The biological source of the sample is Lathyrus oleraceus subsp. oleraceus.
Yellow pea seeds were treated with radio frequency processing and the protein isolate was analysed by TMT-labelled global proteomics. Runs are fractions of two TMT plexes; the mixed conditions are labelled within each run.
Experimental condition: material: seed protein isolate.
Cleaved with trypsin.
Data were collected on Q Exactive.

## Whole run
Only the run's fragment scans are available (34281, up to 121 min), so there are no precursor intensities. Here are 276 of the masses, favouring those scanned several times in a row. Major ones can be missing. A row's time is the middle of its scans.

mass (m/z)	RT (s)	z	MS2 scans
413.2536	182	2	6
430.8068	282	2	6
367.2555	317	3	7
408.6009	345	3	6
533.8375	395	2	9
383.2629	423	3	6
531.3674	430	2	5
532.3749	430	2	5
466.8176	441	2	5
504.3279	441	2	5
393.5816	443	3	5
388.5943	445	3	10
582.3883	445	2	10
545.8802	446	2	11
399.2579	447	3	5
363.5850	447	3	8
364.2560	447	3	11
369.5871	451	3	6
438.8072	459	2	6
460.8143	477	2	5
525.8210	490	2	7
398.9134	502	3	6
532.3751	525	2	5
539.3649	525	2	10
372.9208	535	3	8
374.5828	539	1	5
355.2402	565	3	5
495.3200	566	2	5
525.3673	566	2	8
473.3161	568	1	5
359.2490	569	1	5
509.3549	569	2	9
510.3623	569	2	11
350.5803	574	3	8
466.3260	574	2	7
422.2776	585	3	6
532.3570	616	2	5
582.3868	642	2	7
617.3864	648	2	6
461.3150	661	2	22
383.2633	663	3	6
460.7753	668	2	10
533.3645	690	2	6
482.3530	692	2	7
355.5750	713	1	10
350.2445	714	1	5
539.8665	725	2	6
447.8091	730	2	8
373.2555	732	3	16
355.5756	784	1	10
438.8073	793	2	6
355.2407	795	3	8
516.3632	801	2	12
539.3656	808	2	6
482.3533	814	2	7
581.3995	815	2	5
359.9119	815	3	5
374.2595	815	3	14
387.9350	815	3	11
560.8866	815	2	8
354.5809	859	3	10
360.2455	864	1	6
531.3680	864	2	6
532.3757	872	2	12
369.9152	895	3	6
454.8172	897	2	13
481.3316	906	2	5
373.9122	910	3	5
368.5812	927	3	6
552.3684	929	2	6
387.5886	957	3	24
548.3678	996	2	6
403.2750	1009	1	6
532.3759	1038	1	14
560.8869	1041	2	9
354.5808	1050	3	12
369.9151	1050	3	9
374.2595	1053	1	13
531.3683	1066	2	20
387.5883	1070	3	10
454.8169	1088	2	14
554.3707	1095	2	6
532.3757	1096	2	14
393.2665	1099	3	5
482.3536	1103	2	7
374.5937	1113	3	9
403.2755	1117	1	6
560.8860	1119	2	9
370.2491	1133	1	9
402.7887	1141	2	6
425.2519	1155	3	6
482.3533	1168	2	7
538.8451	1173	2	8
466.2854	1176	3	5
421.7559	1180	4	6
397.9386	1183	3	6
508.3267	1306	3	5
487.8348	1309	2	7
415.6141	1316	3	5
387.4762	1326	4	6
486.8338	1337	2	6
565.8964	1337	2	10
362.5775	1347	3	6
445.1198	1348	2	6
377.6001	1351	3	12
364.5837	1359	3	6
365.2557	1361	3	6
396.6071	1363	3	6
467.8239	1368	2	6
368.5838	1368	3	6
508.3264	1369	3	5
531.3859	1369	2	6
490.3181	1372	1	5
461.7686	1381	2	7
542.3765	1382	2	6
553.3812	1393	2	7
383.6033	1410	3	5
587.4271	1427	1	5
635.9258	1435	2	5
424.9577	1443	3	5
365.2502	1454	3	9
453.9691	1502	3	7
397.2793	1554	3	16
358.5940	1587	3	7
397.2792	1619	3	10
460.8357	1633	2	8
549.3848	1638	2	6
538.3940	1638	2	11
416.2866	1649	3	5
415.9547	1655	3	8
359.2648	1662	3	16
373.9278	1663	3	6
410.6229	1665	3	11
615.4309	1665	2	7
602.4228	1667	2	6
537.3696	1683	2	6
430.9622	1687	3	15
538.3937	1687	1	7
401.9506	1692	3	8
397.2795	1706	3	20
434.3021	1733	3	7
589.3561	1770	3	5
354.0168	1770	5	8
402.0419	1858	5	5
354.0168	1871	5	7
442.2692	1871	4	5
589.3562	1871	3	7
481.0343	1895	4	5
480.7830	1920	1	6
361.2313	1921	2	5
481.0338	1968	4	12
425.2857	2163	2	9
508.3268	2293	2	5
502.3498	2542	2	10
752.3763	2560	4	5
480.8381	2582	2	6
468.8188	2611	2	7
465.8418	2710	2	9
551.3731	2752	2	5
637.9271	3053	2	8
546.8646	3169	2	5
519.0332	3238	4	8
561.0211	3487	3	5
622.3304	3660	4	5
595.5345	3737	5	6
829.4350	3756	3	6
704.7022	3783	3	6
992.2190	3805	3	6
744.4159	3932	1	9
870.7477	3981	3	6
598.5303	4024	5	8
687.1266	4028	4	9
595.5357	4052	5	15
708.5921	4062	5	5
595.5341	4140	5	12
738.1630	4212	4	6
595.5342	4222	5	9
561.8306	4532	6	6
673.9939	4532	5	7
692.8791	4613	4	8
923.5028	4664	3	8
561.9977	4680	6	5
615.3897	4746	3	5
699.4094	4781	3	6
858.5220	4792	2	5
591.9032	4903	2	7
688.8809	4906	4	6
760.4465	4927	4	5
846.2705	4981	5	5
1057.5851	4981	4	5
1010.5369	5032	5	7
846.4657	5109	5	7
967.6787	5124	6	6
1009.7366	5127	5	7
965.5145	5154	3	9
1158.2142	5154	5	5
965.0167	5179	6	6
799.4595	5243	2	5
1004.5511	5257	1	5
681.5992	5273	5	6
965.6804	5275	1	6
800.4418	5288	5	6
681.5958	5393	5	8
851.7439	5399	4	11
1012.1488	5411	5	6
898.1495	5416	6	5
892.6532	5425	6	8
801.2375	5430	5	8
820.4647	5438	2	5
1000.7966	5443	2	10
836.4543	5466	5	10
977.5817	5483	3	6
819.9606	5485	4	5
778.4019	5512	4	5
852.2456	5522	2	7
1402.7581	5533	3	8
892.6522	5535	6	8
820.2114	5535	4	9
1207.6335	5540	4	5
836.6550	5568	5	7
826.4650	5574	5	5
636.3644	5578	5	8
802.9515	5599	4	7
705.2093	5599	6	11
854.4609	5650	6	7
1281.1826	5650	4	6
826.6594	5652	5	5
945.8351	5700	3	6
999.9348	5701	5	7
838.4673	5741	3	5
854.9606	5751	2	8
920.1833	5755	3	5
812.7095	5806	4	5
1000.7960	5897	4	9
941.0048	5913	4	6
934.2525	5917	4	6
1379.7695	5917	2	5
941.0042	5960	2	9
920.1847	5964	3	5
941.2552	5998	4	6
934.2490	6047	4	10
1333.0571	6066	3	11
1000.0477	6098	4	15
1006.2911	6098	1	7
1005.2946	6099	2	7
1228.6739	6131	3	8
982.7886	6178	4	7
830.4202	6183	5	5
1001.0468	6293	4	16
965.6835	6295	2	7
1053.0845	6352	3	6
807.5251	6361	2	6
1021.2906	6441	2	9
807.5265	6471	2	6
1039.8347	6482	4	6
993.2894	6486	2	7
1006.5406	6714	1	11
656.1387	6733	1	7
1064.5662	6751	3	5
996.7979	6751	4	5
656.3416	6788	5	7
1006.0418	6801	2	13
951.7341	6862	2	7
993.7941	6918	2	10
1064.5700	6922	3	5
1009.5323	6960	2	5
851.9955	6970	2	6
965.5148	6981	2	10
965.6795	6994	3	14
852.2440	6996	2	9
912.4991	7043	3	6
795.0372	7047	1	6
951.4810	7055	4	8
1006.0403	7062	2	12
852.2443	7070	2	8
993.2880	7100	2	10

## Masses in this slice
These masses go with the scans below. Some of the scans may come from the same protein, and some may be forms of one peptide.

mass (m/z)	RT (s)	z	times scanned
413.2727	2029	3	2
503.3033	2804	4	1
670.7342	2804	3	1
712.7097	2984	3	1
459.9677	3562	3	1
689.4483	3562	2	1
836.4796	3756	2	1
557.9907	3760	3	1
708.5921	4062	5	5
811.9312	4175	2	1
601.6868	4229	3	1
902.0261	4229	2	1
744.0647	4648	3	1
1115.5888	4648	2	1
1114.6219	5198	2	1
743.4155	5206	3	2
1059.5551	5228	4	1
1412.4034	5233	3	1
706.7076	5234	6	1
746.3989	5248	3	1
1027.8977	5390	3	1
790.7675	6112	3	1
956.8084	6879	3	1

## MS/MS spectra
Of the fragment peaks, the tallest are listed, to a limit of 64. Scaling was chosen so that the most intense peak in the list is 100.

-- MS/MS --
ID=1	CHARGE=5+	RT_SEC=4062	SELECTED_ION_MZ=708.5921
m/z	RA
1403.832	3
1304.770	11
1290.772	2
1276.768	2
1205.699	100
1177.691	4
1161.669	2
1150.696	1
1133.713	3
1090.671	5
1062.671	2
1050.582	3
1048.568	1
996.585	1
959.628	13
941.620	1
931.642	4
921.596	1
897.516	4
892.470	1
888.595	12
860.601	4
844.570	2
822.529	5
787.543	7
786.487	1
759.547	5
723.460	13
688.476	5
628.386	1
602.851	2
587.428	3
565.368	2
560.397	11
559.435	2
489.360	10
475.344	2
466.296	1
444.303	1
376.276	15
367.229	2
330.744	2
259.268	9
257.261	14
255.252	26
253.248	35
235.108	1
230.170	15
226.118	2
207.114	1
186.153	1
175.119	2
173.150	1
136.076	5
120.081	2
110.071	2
Assignments: -
Likeliest peptide: no reliable match
Seems to contain ions of: [+229.1629]-K[+229.1629]TVTAMDVVYALK[+229.1629] (3+, m/z 709.43): y1+ 376.276, y2+ 489.360, y3+ 560.397, b2+ 688.476, y4+ 723.460, b3+ 787.543, y5+ 822.529, b4+ 888.595, y6+ 921.596, b5+ 959.628, b6+ 1090.671, b7+ 1205.699, b8+ 1304.770, b9+ 1403.832

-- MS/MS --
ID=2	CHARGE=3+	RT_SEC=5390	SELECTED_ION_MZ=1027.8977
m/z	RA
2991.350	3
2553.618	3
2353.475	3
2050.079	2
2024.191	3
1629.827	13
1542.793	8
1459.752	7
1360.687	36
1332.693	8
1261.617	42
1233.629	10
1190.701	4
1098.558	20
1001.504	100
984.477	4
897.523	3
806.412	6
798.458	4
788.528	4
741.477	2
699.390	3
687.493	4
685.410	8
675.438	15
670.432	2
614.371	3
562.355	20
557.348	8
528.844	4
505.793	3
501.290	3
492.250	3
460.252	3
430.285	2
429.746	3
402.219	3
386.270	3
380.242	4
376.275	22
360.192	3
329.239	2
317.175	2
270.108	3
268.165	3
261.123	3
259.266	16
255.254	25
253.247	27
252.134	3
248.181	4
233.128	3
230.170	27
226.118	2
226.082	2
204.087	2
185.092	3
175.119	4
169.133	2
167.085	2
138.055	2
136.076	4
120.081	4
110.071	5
Assignments:
376.275,y1+
562.355,y2+
675.438,y3+
788.528,y4+
1190.701,y8+
386.270,b1+
1001.504,b7+
1098.558,b8+
1261.617,b9+
1360.687,b10+
1459.752,b11+
984.477,b7-NH3+
492.250,b7-H2O++
1542.793,b12-H2O+
1629.827,b13-H2O+
1233.629,a9+
1332.693,a10+
233.128,internal PY-CO
261.123,internal PY
360.192,internal PYV
136.076,imm(Y)
230.170,cleaved tag
Likeliest peptide: [+229.1629]-RPASNMDPYVVTSMIAETTILWK[+229.1629] [probable, 90%]
Protein: Glutamine synthetase root isozyme A (GS3A, P07694) (or a close relative)

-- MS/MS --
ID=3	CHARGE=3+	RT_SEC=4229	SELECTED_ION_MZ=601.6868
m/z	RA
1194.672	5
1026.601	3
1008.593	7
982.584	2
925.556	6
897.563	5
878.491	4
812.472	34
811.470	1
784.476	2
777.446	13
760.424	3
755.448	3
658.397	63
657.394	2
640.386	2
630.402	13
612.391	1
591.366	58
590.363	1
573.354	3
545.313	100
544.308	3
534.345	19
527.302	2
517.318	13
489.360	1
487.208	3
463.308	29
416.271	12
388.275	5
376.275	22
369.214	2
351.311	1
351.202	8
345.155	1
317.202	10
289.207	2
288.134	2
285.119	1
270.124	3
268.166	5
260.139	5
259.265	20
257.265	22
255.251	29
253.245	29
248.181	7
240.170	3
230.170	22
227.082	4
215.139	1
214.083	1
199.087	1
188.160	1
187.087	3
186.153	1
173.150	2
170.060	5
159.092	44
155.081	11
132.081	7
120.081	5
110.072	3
Assignments:
376.275,y1+
463.308,y2+
534.345,y3+
591.366,y4+
777.446,y5+
878.491,y6+
317.202,b1+
416.271,b2+
545.313,b3+
658.397,b4+
755.448,b5+
812.472,b6+
925.556,b7+
1026.601,b8+
573.354,y4-H2O+
760.424,y5-NH3+
527.302,b3-H2O+
640.386,b4-H2O+
1008.593,b8-H2O+
1194.672,b9-H2O+
289.207,a1+
388.275,a2+
517.318,a3+
630.402,a4+
784.476,a6+
897.563,a7+
155.081,internal PG
215.139,internal LT
260.139,internal TW-CO
268.166,internal IPG
270.124,internal TW-H2O
288.134,internal TW
345.155,internal TWG
369.214,internal PGLT
159.092,imm(W)
230.170,cleaved tag
Likeliest peptide: [+229.1629]-SVEIPGLTWGASK[+229.1629] [secure, 99%]
Protein: Translation elongation factor EF1B beta/delta subunit guanine nucleotide exchange domain-containing protein (KIW84_020638, A0A9D4Y628)

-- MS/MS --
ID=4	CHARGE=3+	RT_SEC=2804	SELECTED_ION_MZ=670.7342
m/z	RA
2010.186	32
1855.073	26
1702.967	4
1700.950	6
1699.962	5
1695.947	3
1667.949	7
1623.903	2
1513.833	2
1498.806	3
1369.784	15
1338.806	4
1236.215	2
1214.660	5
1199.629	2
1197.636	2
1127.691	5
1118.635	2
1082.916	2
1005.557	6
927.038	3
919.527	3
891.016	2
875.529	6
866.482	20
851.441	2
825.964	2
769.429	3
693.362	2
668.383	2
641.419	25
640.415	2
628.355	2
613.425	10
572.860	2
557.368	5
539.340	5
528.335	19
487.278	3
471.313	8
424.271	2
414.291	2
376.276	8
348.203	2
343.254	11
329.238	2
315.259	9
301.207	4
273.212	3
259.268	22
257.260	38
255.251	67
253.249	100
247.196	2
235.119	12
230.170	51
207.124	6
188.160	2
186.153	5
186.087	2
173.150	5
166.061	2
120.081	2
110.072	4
Assignments:
376.276,y1+
539.340,y2+
668.383,y3+
769.429,y4+
866.482,y5+
1369.784,y9+
1667.949,y12+
343.254,b1+
471.313,b2+
528.335,b3+
641.419,b4+
875.529,b6+
572.860,b8++
1005.557,y6-NH3+
1118.635,y7-NH3+
628.355,y8-NH3++
825.964,y12-NH3++
1127.691,b8-NH3+
315.259,a1+
613.425,a4+
2010.186,parent+
348.203,internal IPH
110.072,imm(H)
230.170,cleaved tag
Likeliest peptide: [+229.1629]-IQGIPHLRPTEYK[+229.1629] [secure, 99%]
Protein: Large ribosomal subunit protein eL34 (RPL34, P40590)

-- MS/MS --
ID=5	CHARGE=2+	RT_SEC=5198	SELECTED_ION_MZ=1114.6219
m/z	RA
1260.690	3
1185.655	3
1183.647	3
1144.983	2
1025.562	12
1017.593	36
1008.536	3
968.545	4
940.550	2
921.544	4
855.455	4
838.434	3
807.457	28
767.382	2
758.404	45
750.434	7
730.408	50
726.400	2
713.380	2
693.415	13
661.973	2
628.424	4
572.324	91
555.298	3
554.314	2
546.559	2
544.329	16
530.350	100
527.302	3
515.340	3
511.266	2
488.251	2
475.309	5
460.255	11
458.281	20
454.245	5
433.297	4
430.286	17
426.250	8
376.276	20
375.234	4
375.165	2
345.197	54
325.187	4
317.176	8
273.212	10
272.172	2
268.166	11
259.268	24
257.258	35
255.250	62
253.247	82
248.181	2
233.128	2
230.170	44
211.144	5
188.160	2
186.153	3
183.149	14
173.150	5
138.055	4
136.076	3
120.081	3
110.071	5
Assignments:
376.276,y1+
433.297,y2+
530.350,y3+
693.415,y4+
750.434,y5+
807.457,y6+
1017.593,y8+
1260.690,y10+
345.197,b1+
458.281,b2+
572.324,b3+
758.404,b4+
855.455,b5+
968.545,b6+
1025.562,b7+
554.314,b3-H2O+
555.298,b3-NH3+
838.434,b5-NH3+
1008.536,b7-NH3+
430.286,a2+
544.329,a3+
730.408,a4+
940.550,a6+
183.149,internal PL-CO
211.144,internal PL
268.166,internal PLG
325.187,internal PIGG
375.165,internal GGYP
454.245,internal WPLG
488.251,internal PIGGY
511.266,internal INWP
136.076,imm(Y)
230.170,cleaved tag
Likeliest peptide: [+229.1629]-DINWPLGWPIGGYPGK[+229.1629] [secure, 99%]
Protein: Glutamine synthetase root isozyme A (GS3A, P07694) (or a close relative)

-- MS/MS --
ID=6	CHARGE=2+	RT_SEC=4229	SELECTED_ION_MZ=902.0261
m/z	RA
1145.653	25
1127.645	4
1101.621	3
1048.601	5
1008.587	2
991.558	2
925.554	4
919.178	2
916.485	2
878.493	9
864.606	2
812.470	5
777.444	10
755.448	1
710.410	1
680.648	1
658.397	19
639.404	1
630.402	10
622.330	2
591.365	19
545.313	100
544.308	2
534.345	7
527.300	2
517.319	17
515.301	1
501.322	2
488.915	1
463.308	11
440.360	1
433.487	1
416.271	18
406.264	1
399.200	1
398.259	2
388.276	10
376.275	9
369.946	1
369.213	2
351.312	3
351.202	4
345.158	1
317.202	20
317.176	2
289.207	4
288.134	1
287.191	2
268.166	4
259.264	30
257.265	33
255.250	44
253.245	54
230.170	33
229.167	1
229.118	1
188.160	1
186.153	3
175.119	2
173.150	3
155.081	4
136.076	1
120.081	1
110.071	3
Same neutral mass as scan 3, in a different charge state and at about the same time. Shared peaks include scan 3's b6+, b7+, y1+, y2+, y3+, y4+, y5+ and y6+.
Assignments:
376.275,y1+
463.308,y2+
534.345,y3+
591.365,y4+
777.444,y5+
878.493,y6+
1048.601,y8+
1145.653,y9+
317.202,b1+
416.271,b2+
545.313,b3+
658.397,b4+
755.448,b5+
812.470,b6+
925.554,b7+
1127.645,y9-H2O+
398.259,b2-H2O+
527.300,b3-H2O+
1008.587,b8-H2O+
289.207,a1+
388.276,a2+
517.319,a3+
630.402,a4+
155.081,internal PG
229.118,internal VE
268.166,internal IPG
288.134,internal TW
345.158,internal TWG
369.213,internal PGLT
230.170,cleaved tag
Likeliest peptide: [+229.1629]-SVEIPGLTWGASK[+229.1629] [secure, 99%]
Protein: Translation elongation factor EF1B beta/delta subunit guanine nucleotide exchange domain-containing protein (KIW84_020638, A0A9D4Y628)

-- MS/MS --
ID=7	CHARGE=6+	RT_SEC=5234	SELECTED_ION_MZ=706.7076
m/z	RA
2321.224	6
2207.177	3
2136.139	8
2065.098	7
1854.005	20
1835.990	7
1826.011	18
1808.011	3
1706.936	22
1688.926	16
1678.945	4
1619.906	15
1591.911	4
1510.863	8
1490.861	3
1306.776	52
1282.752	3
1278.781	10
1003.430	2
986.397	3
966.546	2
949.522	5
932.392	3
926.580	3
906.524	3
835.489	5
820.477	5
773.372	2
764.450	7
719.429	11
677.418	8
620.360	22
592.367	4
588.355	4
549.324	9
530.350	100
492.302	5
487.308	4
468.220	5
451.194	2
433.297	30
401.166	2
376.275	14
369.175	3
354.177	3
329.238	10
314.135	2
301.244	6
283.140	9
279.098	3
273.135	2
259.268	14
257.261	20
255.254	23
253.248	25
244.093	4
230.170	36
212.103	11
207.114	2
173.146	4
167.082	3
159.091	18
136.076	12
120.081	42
Assignments:
376.275,y1+
433.297,y2+
530.350,y3+
677.418,y4+
764.450,y5+
835.489,y6+
906.524,y7+
329.238,b1+
492.302,b2+
549.324,b3+
620.360,b4+
719.429,b5+
820.477,b6+
949.522,b7+
1306.776,b8+
1490.861,b10+
1619.906,b11+
1706.936,b12+
1854.005,b13+
2065.098,b15+
2136.139,b16+
2207.177,b17+
2321.224,b18+
1688.926,b12-H2O+
1835.990,b13-H2O+
301.244,a1+
592.367,a4+
1278.781,a8+
1591.911,a11+
1678.945,a12+
1826.011,a13+
212.103,internal PN
279.098,internal YD
283.140,internal PNA
314.135,internal PSE
354.177,internal PNAA
401.166,internal PSES
468.220,internal PNAAN
487.308,internal EK[+229.1629]
588.355,internal TEK[+229.1629]
120.081,imm(F)
136.076,imm(Y)
159.091,imm(W)
230.170,cleaved tag
Likeliest peptide: [+229.1629]-VYGAVTEK[+229.1629]PSESFPNAANWYDAVSSSLAASFPGK[+229.1629] [secure, 99%]
Protein: Translation elongation factor EF1B beta/delta subunit guanine nucleotide exchange domain-containing protein (KIW84_020638, A0A9D4Y628)

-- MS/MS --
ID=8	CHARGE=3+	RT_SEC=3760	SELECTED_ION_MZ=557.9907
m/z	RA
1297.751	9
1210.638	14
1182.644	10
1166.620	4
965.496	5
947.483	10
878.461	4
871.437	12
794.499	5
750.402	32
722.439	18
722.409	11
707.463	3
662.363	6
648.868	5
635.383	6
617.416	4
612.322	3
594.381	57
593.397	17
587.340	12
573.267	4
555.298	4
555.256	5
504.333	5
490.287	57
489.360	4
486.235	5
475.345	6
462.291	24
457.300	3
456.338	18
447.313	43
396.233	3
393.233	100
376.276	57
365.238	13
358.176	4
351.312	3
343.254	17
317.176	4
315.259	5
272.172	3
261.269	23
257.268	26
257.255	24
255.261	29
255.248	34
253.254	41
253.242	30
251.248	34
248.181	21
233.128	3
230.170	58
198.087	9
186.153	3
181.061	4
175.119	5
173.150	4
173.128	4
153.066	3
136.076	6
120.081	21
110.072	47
Assignments:
376.276,y1+
447.313,y2+
594.381,y3+
707.463,y4+
794.499,y5+
393.233,b1+
490.287,b2+
587.340,b3+
750.402,b4+
878.461,b5+
965.496,b6+
947.483,b6-H2O+
365.238,a1+
462.291,a2+
722.409,a4+
358.176,internal PPY
486.235,internal PPYQ
573.267,internal PPYQS
120.081,imm(F)
136.076,imm(Y)
230.170,cleaved tag
Likeliest peptide: [+229.1629]-YPPYQSIFAK[+229.1629] [secure, 99%]
Protein: V-type proton ATPase subunit d2 (KIW84_035950, A0A9D5B6R5)

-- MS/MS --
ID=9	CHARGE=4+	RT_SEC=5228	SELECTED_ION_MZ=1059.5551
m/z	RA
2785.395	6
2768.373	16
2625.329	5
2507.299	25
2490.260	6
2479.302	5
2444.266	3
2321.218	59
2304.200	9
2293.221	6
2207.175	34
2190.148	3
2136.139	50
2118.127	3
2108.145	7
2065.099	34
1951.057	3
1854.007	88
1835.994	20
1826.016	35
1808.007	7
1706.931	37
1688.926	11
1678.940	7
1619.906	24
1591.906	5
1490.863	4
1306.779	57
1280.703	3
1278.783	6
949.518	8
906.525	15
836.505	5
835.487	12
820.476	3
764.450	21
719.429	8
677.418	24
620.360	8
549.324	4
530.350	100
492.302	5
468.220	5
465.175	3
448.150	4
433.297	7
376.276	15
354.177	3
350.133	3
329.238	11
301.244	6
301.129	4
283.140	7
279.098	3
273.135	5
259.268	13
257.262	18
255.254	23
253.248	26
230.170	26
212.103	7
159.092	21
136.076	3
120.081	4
The same neutral mass as scan 7, in a different charge state and at about the same time. Recurring here: that scan's b18+, y1+, y2+, y3+, y4+, y5+, y6+ and y7+.
Assignments:
376.276,y1+
433.297,y2+
530.350,y3+
677.418,y4+
764.450,y5+
835.487,y6+
906.525,y7+
1280.703,y11+
329.238,b1+
492.302,b2+
549.324,b3+
620.360,b4+
719.429,b5+
820.476,b6+
949.518,b7+
1306.779,b8+
1490.863,b10+
1619.906,b11+
1706.931,b12+
1854.007,b13+
1951.057,b14+
2065.099,b15+
2136.139,b16+
2207.175,b17+
2321.218,b18+
2507.299,b19+
2785.395,b21+
1688.926,b12-H2O+
1835.994,b13-H2O+
2118.127,b16-H2O+
2190.148,b17-NH3+
2304.200,b18-NH3+
2490.260,b19-NH3+
2768.373,b21-NH3+
301.244,a1+
1278.783,a8+
1591.906,a11+
1678.940,a12+
1826.016,a13+
2108.145,a16+
2293.221,a18+
2479.302,a19+
212.103,internal PN
273.135,internal NW-CO
279.098,internal YD
283.140,internal PNA
301.129,internal NW
350.133,internal YDA
354.177,internal PNAA
465.175,internal WYD
468.220,internal PNAAN
120.081,imm(F)
136.076,imm(Y)
159.092,imm(W)
230.170,cleaved tag
Likeliest peptide: [+229.1629]-VYGAVTEK[+229.1629]PSESFPNAANWYDAVSSSLAASFPGK[+229.1629] [secure, 99%]
Protein: Translation elongation factor EF1B beta/delta subunit guanine nucleotide exchange domain-containing protein (KIW84_020638, A0A9D4Y628)

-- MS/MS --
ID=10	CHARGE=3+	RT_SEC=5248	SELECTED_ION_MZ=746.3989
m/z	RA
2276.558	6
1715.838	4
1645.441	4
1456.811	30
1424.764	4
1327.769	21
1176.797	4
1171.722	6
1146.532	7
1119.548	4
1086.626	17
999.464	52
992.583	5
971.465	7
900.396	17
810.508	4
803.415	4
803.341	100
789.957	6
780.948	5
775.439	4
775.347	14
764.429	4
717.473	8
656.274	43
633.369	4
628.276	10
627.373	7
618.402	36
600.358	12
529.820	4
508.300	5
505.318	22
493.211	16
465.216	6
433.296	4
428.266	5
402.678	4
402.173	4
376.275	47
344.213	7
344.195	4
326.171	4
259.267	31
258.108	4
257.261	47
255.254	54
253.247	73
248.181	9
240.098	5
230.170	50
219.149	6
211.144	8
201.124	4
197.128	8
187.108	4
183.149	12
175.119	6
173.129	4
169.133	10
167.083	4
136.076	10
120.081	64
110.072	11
Assignments:
376.275,y1+
505.318,y2+
618.402,y3+
717.473,y4+
992.583,y7+
344.213,b1+
493.211,b2+
656.274,b3+
803.341,b4+
900.396,b5+
999.464,b6+
1146.532,b7+
1715.838,b13-NH3+
465.216,a2+
628.276,a3+
775.347,a4+
971.465,a6+
169.133,internal PV-CO
173.129,internal TV-CO
187.108,internal VS
197.128,internal PV
201.124,internal TV
344.195,internal FPV
120.081,imm(F)
136.076,imm(Y)
230.170,cleaved tag
Likeliest peptide: [+229.1629]-NC[+45.9877]YFPVFVSSTVLEK[+229.1629] [probable, 90%]
Protein: proline--tRNA ligase (KIW84_030807, A0A9D4XU55)

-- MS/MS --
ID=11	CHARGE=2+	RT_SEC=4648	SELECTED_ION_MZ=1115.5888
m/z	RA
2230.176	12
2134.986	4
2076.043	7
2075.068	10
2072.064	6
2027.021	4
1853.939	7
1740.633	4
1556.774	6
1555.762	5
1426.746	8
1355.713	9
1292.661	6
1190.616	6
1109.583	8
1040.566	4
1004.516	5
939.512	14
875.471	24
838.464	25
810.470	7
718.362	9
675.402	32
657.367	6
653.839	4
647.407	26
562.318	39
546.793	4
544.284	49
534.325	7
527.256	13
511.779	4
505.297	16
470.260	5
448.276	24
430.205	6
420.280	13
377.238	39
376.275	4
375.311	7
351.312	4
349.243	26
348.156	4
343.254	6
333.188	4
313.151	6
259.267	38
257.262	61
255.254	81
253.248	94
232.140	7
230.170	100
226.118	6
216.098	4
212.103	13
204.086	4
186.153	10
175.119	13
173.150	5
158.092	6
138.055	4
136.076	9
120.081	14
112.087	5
Assignments:
175.119,y1+
232.140,y2+
333.188,y3+
544.284,y5+
657.367,y6+
875.471,y8+
1004.516,y9+
1190.616,y11+
1555.762,y14+
1853.939,y18+
377.238,b1+
448.276,b2+
505.297,b3+
562.318,b4+
675.402,b5+
838.464,b6+
939.512,b7+
1040.566,b8+
1355.713,b11+
1426.746,b12+
158.092,y1-NH3+
430.205,y4-NH3+
527.256,y5-NH3+
1109.583,b9-H2O+
349.243,a1+
420.280,a2+
534.325,a4+
647.407,a5+
810.470,a6+
2230.176,parent+
212.103,internal PN
216.098,internal NT
313.151,internal PNT
348.156,internal EAF
112.087,imm(R-NH3)
120.081,imm(F)
136.076,imm(Y)
230.170,cleaved tag
1556.774,y14+ 13C
Likeliest peptide: [+229.1629]-FAGGLYTTSVEAFIPNTGR [secure, 99%]
Protein: proline--tRNA ligase (KIW84_030807, A0A9D4XU55)

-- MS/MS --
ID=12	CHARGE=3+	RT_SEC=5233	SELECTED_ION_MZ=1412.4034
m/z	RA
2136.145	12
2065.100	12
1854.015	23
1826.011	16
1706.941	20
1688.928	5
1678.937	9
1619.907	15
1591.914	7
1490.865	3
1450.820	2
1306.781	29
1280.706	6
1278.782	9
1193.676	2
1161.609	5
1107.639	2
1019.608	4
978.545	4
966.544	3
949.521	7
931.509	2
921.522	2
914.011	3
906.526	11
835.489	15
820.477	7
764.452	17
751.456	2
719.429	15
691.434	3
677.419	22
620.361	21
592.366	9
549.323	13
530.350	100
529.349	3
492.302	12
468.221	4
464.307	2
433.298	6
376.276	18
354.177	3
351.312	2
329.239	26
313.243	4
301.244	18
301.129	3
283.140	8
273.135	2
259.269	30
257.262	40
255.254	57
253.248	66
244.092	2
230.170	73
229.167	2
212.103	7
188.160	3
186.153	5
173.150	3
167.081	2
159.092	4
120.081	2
The same neutral mass as scan 9, at another charge and at about the same time. Shared peaks include that scan's y1+, y2+, y3+, y4+, y5+, y6+, y7+ and y11+.
Assignments:
376.276,y1+
433.298,y2+
530.350,y3+
677.419,y4+
764.452,y5+
835.489,y6+
906.526,y7+
1019.608,y8+
1193.676,y10+
1280.706,y11+
1450.820,y13+
329.239,b1+
492.302,b2+
549.323,b3+
620.361,b4+
719.429,b5+
820.477,b6+
949.521,b7+
1306.781,b8+
1490.865,b10+
1619.907,b11+
1706.941,b12+
1854.015,b13+
2065.100,b15+
2136.145,b16+
931.509,b7-H2O+
1688.928,b12-H2O+
301.244,a1+
464.307,a2+
592.366,a4+
691.434,a5+
921.522,a7+
1278.782,a8+
1591.914,a11+
1678.937,a12+
1826.011,a13+
212.103,internal PN
273.135,internal NW-CO
283.140,internal PNA
301.129,internal NW
354.177,internal PNAA
468.221,internal PNAAN
120.081,imm(F)
159.092,imm(W)
230.170,cleaved tag
Likeliest peptide: [+229.1629]-VYGAVTEK[+229.1629]PSESFPNAANWYDAVSSSLAASFPGK[+229.1629] [secure, 99%]
Protein: Translation elongation factor EF1B beta/delta subunit guanine nucleotide exchange domain-containing protein (KIW84_020638, A0A9D4Y628)

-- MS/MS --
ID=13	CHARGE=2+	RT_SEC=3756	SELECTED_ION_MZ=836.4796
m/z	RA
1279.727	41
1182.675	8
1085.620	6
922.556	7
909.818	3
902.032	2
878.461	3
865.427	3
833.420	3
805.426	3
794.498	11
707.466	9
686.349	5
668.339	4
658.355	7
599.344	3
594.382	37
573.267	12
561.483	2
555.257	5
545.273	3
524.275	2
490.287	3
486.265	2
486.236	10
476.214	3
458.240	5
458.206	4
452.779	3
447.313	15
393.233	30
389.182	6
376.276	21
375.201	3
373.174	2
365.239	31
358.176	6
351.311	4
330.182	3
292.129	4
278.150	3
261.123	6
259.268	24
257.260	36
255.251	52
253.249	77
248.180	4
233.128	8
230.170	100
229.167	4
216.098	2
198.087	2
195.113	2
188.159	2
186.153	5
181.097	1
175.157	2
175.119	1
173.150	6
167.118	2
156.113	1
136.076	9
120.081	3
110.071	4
The same neutral mass as scan 8, in a different charge state and at about the same time. The peaks in common include that scan's b1+, b2+, b5+, y1+, y2+, y3+, y4+ and y5+.
Assignments:
376.276,y1+
447.313,y2+
594.382,y3+
707.466,y4+
794.498,y5+
922.556,y6+
1085.620,y7+
1182.675,y8+
1279.727,y9+
393.233,b1+
490.287,b2+
878.461,b5+
452.779,y6-H2O++
365.239,a1+
358.176,internal PPY
389.182,internal PYQ
476.214,internal PYQS
486.236,internal PPYQ
573.267,internal PPYQS
686.349,internal PPYQSI
120.081,imm(F)
136.076,imm(Y)
230.170,cleaved tag
Likeliest peptide: [+229.1629]-YPPYQSIFAK[+229.1629] [secure, 99%]
Protein: V-type proton ATPase subunit d2 (KIW84_035950, A0A9D5B6R5)

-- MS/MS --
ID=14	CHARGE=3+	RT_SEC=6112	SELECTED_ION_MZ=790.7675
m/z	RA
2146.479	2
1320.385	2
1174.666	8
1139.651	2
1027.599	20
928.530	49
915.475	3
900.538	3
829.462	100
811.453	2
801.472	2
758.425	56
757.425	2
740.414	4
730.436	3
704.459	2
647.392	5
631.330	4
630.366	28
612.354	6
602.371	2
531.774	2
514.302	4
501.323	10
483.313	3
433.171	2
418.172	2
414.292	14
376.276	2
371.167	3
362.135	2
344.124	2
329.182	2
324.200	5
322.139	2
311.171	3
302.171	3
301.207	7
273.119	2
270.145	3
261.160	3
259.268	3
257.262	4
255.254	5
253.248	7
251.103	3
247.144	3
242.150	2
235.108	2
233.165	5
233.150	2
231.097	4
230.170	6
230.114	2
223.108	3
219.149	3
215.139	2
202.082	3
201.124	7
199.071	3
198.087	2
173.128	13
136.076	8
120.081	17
Assignments:
233.150,y2+
301.207,b1+
414.292,b2+
501.323,b3+
630.366,b4+
758.425,b5+
829.462,b6+
928.530,b7+
1027.599,b8+
1174.666,b9+
215.139,y2-H2O+
302.171,y3-H2O+
483.313,b3-H2O+
612.354,b4-H2O+
740.414,b5-H2O+
811.453,b6-H2O+
602.371,a4+
801.472,a6+
900.538,a7+
173.128,internal IS-CO
201.124,internal IS
202.082,internal NS
219.149,internal VF-CO
223.108,internal SY-CO
233.165,internal FL-CO
235.108,internal YA
242.150,internal LQ
247.144,internal VF
251.103,internal SY
261.160,internal FL
273.119,internal ANS
311.171,internal LQS-H2O
322.139,internal SYA
329.182,internal LQS
120.081,imm(F)
136.076,imm(Y)
230.170,cleaved tag
Likeliest peptide: [+229.1629]-AISEQAVVFLQSYANSISLT [secure, 99%]
Protein: MICOS complex subunit MIC60 (KIW84_071414, A0A9D4VIQ2)

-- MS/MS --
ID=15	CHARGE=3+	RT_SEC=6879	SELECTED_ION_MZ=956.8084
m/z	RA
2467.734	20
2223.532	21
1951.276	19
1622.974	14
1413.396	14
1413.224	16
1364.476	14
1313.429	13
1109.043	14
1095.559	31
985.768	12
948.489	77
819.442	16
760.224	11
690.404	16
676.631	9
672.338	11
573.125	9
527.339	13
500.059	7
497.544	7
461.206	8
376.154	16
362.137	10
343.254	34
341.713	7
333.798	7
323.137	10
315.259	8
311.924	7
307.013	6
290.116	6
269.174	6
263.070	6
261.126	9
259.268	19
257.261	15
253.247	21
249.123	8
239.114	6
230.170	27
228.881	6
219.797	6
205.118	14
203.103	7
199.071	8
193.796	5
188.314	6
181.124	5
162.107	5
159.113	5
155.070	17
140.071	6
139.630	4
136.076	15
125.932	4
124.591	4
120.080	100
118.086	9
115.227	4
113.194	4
Assignments:
118.086,y1+
205.118,y2+
343.254,b1+
527.339,b3+
690.404,b4+
819.442,b5+
948.489,b6+
1095.559,b7+
315.259,a1+
362.137,internal M[+15.9949]DV
376.154,internal LM[+15.9949]D
461.206,internal M[+15.9949]DVV
120.080,imm(F)
136.076,imm(Y)
230.170,cleaved tag
Likeliest peptide: [+229.1629]-LPSYEEFFTNFLM[+15.9949]DVVQQTESV [probable, 90%]
Protein: inositol-1,3,4-trisphosphate 5/6-kinase (KIW84_041840, A0A9D4XB81)

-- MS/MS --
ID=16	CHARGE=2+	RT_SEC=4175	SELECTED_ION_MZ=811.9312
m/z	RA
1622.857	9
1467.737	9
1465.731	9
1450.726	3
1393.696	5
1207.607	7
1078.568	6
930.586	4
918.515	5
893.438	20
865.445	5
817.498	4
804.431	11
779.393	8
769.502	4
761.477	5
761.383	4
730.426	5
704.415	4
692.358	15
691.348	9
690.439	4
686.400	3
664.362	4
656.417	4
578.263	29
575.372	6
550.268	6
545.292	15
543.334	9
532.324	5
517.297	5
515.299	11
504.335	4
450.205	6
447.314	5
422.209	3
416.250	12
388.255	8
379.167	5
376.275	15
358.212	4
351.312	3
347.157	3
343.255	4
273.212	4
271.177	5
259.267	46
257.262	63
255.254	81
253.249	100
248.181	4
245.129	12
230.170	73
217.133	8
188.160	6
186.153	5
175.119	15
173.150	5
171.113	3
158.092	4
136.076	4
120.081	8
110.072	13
Assignments:
175.119,y1+
532.324,y4+
730.426,y6+
1078.568,y9+
1207.607,y10+
416.250,b1+
545.292,b2+
692.358,b3+
779.393,b4+
893.438,b5+
158.092,y1-NH3+
271.177,y2-NH3+
515.299,y4-NH3+
761.383,b4-H2O+
388.255,a1+
517.297,a2+
664.362,a3+
865.445,a5+
1622.857,parent+
120.081,imm(F)
230.170,cleaved tag
Likeliest peptide: [+229.1629]-WEFSNPTPFIR [secure, 99%]
Protein: proline--tRNA ligase (KIW84_030807, A0A9D4XU55)

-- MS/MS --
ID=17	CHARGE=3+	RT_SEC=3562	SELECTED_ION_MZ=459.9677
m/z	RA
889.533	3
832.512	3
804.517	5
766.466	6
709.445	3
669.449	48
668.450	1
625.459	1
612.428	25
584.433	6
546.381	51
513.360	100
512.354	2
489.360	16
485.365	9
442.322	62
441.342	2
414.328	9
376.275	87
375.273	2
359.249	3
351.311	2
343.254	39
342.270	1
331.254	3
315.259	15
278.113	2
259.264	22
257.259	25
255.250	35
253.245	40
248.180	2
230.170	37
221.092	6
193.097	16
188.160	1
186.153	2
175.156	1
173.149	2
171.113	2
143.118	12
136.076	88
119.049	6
Assignments:
376.275,y1+
489.360,y2+
546.381,y3+
709.445,y4+
766.466,y5+
343.254,b1+
442.322,b2+
513.360,b3+
612.428,b4+
669.449,b5+
832.512,b6+
889.533,b7+
359.249,y1-NH3+
315.259,a1+
414.328,a2+
485.365,a3+
584.433,a4+
804.517,a6+
143.118,internal VA-CO
171.113,internal VA
193.097,internal GY-CO
221.092,internal GY
278.113,internal GYG
136.076,imm(Y)
230.170,cleaved tag
Likeliest peptide: [+229.1629]-LVAVGYGIK[+229.1629] [secure, 99%]
Protein: Translation elongation factor EF1B beta/delta subunit guanine nucleotide exchange domain-containing protein (KIW84_020638, A0A9D4Y628)

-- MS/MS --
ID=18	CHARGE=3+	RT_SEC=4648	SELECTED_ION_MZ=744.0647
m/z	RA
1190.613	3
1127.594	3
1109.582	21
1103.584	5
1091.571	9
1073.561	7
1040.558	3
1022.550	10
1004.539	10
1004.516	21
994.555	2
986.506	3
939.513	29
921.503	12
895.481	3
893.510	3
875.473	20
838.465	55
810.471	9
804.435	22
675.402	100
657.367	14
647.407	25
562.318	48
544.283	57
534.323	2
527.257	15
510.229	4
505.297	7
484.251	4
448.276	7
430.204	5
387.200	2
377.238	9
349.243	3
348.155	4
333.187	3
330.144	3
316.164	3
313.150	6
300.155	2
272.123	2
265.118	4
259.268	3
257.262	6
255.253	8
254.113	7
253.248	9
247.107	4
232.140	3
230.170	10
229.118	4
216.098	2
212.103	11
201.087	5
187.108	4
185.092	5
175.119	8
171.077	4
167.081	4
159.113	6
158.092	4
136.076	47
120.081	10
The same neutral mass as scan 11, in a different charge state and at about the same time. The peaks in common include scan 11's y1+, y2+, y3+, y5+, y6+, y8+, y9+ and y11+.
Assignments:
175.119,y1+
232.140,y2+
333.187,y3+
544.283,y5+
657.367,y6+
804.435,y7+
875.473,y8+
1004.516,y9+
1103.584,y10+
1190.613,y11+
377.238,b1+
448.276,b2+
505.297,b3+
562.318,b4+
675.402,b5+
838.465,b6+
939.513,b7+
1040.558,b8+
1127.594,b9+
158.092,y1-NH3+
316.164,y3-NH3+
430.204,y4-NH3+
527.257,y5-NH3+
986.506,y9-H2O+
921.503,b7-H2O+
1022.550,b8-H2O+
1109.582,b9-H2O+
349.243,a1+
534.323,a4+
647.407,a5+
810.471,a6+
159.113,internal SV-CO
187.108,internal SV
201.087,internal EA
212.103,internal PN
216.098,internal NT
229.118,internal VE
247.107,internal YT-H2O
265.118,internal YT
300.155,internal VEA
313.150,internal PNT
330.144,internal EAF-H2O
348.155,internal EAF
120.081,imm(F)
136.076,imm(Y)
230.170,cleaved tag
Likeliest peptide: [+229.1629]-FAGGLYTTSVEAFIPNTGR [secure, 99%]
Protein: proline--tRNA ligase (KIW84_030807, A0A9D4XU55)

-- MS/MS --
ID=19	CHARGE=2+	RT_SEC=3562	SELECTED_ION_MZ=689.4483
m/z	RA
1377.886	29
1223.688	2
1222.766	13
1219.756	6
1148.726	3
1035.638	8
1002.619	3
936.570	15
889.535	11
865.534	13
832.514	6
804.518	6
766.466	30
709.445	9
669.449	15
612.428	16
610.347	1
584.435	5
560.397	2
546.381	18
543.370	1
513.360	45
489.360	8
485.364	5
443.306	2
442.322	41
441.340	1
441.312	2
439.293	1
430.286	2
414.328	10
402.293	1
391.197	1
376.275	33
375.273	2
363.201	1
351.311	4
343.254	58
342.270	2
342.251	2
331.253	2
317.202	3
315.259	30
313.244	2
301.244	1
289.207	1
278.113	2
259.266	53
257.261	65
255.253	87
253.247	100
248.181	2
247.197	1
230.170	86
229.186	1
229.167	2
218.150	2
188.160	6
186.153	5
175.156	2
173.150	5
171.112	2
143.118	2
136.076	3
Same neutral mass as scan 17, at another charge and at about the same time. Shared peaks include that scan's b5+, b6+, b7+, y1+, y2+, y3+, y4+ and y5+.
Assignments:
376.275,y1+
489.360,y2+
546.381,y3+
709.445,y4+
766.466,y5+
865.534,y6+
936.570,y7+
1035.638,y8+
343.254,b1+
442.322,b2+
513.360,b3+
612.428,b4+
669.449,b5+
832.514,b6+
889.535,b7+
1002.619,b8+
315.259,a1+
414.328,a2+
485.364,a3+
584.435,a4+
804.518,a6+
1377.886,parent+
143.118,internal VA-CO
171.112,internal VA
278.113,internal GYG
391.197,internal AVGY
136.076,imm(Y)
230.170,cleaved tag
Likeliest peptide: [+229.1629]-LVAVGYGIK[+229.1629] [secure, 99%]
Protein: Translation elongation factor EF1B beta/delta subunit guanine nucleotide exchange domain-containing protein (KIW84_020638, A0A9D4Y628)

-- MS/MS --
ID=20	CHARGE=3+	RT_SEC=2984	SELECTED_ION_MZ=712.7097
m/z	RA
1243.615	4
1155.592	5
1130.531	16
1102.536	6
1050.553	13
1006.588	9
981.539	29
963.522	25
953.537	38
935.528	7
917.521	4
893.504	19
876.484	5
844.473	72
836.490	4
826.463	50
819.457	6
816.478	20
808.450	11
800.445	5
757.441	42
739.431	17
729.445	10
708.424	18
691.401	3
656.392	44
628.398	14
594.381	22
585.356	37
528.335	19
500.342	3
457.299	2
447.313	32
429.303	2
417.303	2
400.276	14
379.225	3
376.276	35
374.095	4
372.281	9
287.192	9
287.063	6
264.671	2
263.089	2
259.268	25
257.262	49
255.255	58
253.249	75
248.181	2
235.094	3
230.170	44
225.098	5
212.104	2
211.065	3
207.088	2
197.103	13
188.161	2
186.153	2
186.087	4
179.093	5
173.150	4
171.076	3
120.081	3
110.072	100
Assignments:
376.276,y1+
447.313,y2+
594.381,y3+
708.424,y4+
836.490,y5+
893.504,y6+
1006.588,y7+
1155.592,y8+
287.192,b1+
400.276,b2+
528.335,b3+
585.356,b4+
656.392,b5+
757.441,b6+
844.473,b7+
981.539,b8+
1130.531,b9+
1243.615,b10+
429.303,y2-H2O+
691.401,y4-NH3+
819.457,y5-NH3+
876.484,y6-NH3+
739.431,b6-H2O+
826.463,b7-H2O+
963.522,b8-H2O+
372.281,a2+
500.342,a3+
628.398,a5+
729.445,a6+
816.478,a7+
953.537,a8+
1102.536,a9+
186.087,internal QG
197.103,internal SH-CO
207.088,internal SH-H2O
225.098,internal SH
235.094,internal C[+45.9877]L-CO
263.089,internal C[+45.9877]L
287.063,internal HC[+45.9877]
374.095,internal SHC[+45.9877]
110.072,imm(H)
120.081,imm(F)
230.170,cleaved tag
Likeliest peptide: [+229.1629]-GIQGATSHC[+45.9877]LGQNFAK[+229.1629] [probable, 90%]
Protein: proline--tRNA ligase (KIW84_030807, A0A9D4XU55)

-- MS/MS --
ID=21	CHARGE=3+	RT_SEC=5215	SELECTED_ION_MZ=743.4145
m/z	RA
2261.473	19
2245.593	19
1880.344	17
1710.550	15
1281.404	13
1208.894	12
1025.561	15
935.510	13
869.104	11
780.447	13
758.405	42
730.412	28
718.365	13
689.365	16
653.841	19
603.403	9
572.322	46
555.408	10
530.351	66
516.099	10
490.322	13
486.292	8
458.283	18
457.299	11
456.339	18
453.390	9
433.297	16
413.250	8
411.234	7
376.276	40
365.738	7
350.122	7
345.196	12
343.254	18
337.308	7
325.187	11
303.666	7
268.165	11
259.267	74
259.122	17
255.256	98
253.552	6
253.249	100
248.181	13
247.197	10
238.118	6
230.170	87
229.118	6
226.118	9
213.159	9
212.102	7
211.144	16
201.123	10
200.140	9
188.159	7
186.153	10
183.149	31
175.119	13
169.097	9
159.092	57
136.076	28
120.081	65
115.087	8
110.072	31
Same neutral mass as scan 5, at another charge and at about the same time. The peaks in common include scan 5's b1+, b2+, b3+, b4+, b7+, y1+, y2+ and y3+.
Assignments:
376.276,y1+
433.297,y2+
530.351,y3+
345.196,b1+
458.283,b2+
572.322,b3+
758.405,b4+
1025.561,b7+
730.412,a4+
268.165,internal PLG
325.187,internal PIGG
136.076,imm(Y)
159.092,imm(W)
230.170,cleaved tag
Likeliest peptide: [+229.1629]-DINWPLGWPIGGYPGK[+229.1629] [secure, 99%]
Protein: Glutamine synthetase root isozyme A (GS3A, P07694) (or a close relative)

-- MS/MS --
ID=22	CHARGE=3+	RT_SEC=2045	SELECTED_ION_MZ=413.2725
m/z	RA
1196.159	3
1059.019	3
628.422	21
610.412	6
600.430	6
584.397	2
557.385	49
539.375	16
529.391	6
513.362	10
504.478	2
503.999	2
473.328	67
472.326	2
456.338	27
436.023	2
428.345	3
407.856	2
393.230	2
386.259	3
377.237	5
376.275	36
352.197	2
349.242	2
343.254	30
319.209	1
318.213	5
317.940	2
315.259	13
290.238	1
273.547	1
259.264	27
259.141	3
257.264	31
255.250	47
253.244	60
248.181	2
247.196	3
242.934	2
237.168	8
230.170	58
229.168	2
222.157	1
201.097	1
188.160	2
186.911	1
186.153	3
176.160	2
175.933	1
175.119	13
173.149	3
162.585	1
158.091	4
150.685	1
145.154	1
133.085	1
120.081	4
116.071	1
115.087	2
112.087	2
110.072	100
Assignments:
376.275,y1+
473.328,y2+
237.168,y2++
343.254,b1+
456.338,b2+
557.385,b3+
628.422,b4+
539.375,b3-H2O+
610.412,b4-H2O+
315.259,a1+
428.345,a2+
529.391,a3+
600.430,a4+
110.072,imm(H)
230.170,cleaved tag
Likeliest peptide: [+229.1629]-ILTAHPK[+229.1629] [probable, 90%]
Protein: mRNA-decapping enzyme-like protein (KIW84_031276, A0A9D5B045)

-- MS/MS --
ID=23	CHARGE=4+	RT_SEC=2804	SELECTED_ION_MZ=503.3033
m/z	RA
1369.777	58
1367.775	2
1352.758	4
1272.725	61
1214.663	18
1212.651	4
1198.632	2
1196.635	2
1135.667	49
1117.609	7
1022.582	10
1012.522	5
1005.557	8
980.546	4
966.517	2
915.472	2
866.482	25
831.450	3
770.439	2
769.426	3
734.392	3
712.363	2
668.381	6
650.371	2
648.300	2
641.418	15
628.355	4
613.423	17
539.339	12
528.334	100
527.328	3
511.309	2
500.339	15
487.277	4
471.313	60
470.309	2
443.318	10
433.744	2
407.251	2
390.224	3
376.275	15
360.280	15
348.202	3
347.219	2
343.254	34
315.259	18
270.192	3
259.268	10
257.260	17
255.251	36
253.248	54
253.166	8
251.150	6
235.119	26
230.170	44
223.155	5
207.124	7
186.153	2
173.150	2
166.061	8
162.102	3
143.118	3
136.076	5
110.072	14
The same neutral mass as scan 4, in a different charge state and at about the same time. Recurring here: that scan's b3+, b4+, y1+, y2+, y3+, y4+, y5+ and y9+.
Assignments:
376.275,y1+
539.339,y2+
668.381,y3+
769.426,y4+
866.482,y5+
433.744,y5++
1022.582,y6+
1135.667,y7+
1272.725,y8+
1369.777,y9+
770.439,y11++
343.254,b1+
471.313,b2+
528.334,b3+
641.418,b4+
650.371,y3-H2O+
1005.557,y6-NH3+
628.355,y8-NH3++
1352.758,y9-NH3+
511.309,b3-NH3+
315.259,a1+
443.318,a2+
500.339,a3+
613.423,a4+
207.124,internal PH-CO
223.155,internal HL-CO
235.119,internal PH
251.150,internal HL
270.192,internal LR
348.202,internal IPH
407.251,internal HLR
110.072,imm(H)
136.076,imm(Y)
230.170,cleaved tag
Likeliest peptide: [+229.1629]-IQGIPHLRPTEYK[+229.1629] [secure, 99%]
Protein: Large ribosomal subunit protein eL34 (RPL34, P40590)

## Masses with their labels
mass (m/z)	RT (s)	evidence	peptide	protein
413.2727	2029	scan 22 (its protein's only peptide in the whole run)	[+229.1629]-ILTAHPK[+229.1629]	mRNA-decapping enzyme-like protein (A0A9D5B045) (rests on one peptide)
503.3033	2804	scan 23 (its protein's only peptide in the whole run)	[+229.1629]-IQGIPHLRPTEYK[+229.1629]	RPL34 (rests on one peptide)
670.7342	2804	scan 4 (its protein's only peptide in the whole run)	[+229.1629]-IQGIPHLRPTEYK[+229.1629]	RPL34 (rests on one peptide)
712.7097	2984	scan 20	[+229.1629]-GIQGATSHC[+45.9877]LGQNFAK[+229.1629]	proline--tRNA ligase (A0A9D4XU55)
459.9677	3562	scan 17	[+229.1629]-LVAVGYGIK[+229.1629]	Translation elongation factor EF1B beta/delta subunit guanine nucleotide exchange domain-containing protein (A0A9D4Y628)
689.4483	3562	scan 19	[+229.1629]-LVAVGYGIK[+229.1629]	Translation elongation factor EF1B beta/delta subunit guanine nucleotide exchange domain-containing protein (A0A9D4Y628)
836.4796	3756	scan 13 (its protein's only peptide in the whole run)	[+229.1629]-YPPYQSIFAK[+229.1629]	V-type proton ATPase subunit d2 (A0A9D5B6R5) (rests on one peptide)
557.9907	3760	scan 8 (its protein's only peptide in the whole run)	[+229.1629]-YPPYQSIFAK[+229.1629]	V-type proton ATPase subunit d2 (A0A9D5B6R5) (rests on one peptide)
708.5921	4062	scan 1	unknown	-
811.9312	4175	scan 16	[+229.1629]-WEFSNPTPFIR	proline--tRNA ligase (A0A9D4XU55)
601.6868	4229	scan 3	[+229.1629]-SVEIPGLTWGASK[+229.1629]	Translation elongation factor EF1B beta/delta subunit guanine nucleotide exchange domain-containing protein (A0A9D4Y628)
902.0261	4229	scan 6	[+229.1629]-SVEIPGLTWGASK[+229.1629]	Translation elongation factor EF1B beta/delta subunit guanine nucleotide exchange domain-containing protein (A0A9D4Y628)
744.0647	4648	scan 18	[+229.1629]-FAGGLYTTSVEAFIPNTGR	proline--tRNA ligase (A0A9D4XU55)
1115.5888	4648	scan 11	[+229.1629]-FAGGLYTTSVEAFIPNTGR	proline--tRNA ligase (A0A9D4XU55)
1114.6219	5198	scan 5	[+229.1629]-DINWPLGWPIGGYPGK[+229.1629]	GS3A (or a close relative)
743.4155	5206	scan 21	[+229.1629]-DINWPLGWPIGGYPGK[+229.1629]	GS3A (or a close relative)
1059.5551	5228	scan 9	[+229.1629]-VYGAVTEK[+229.1629]PSESFPNAANWYDAVSSSLAASFPGK[+229.1629]	Translation elongation factor EF1B beta/delta subunit guanine nucleotide exchange domain-containing protein (A0A9D4Y628)
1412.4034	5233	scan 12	[+229.1629]-VYGAVTEK[+229.1629]PSESFPNAANWYDAVSSSLAASFPGK[+229.1629]	Translation elongation factor EF1B beta/delta subunit guanine nucleotide exchange domain-containing protein (A0A9D4Y628)
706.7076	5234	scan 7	[+229.1629]-VYGAVTEK[+229.1629]PSESFPNAANWYDAVSSSLAASFPGK[+229.1629]	Translation elongation factor EF1B beta/delta subunit guanine nucleotide exchange domain-containing protein (A0A9D4Y628)
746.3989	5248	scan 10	[+229.1629]-NC[+45.9877]YFPVFVSSTVLEK[+229.1629]	proline--tRNA ligase (A0A9D4XU55)
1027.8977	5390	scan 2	[+229.1629]-RPASNMDPYVVTSMIAETTILWK[+229.1629]	GS3A (or a close relative)
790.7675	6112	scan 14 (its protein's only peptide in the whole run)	[+229.1629]-AISEQAVVFLQSYANSISLT	MICOS complex subunit MIC60 (A0A9D4VIQ2) (rests on one peptide)
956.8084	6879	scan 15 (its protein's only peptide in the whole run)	[+229.1629]-LPSYEEFFTNFLM[+15.9949]DVVQQTESV	inositol-1,3,4-trisphosphate 5/6-kinase (A0A9D4XB81) (rests on one peptide)

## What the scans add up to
- Scans 2, 5 and 21: 2 peptides of Glutamine synthetase root isozyme A (GS3A, P07694). These scans cover residues 138-153 and 333-355 of its 357 residues. Each could also come from a close relative.
- Scans 3, 6, 7, 9, 12, 17 and 19: 3 peptides of Translation elongation factor EF1B beta/delta subunit guanine nucleotide exchange domain-containing protein (KIW84_020638, A0A9D4Y628). These scans cover residues 39-72 and 160-181 of its 224 residues.
- Scans 10, 11, 16, 18 and 20: 4 peptides of proline--tRNA ligase (KIW84_030807, A0A9D4XU55). These scans cover residues 111-125, 189-199 and 252-286 of its 533 residues.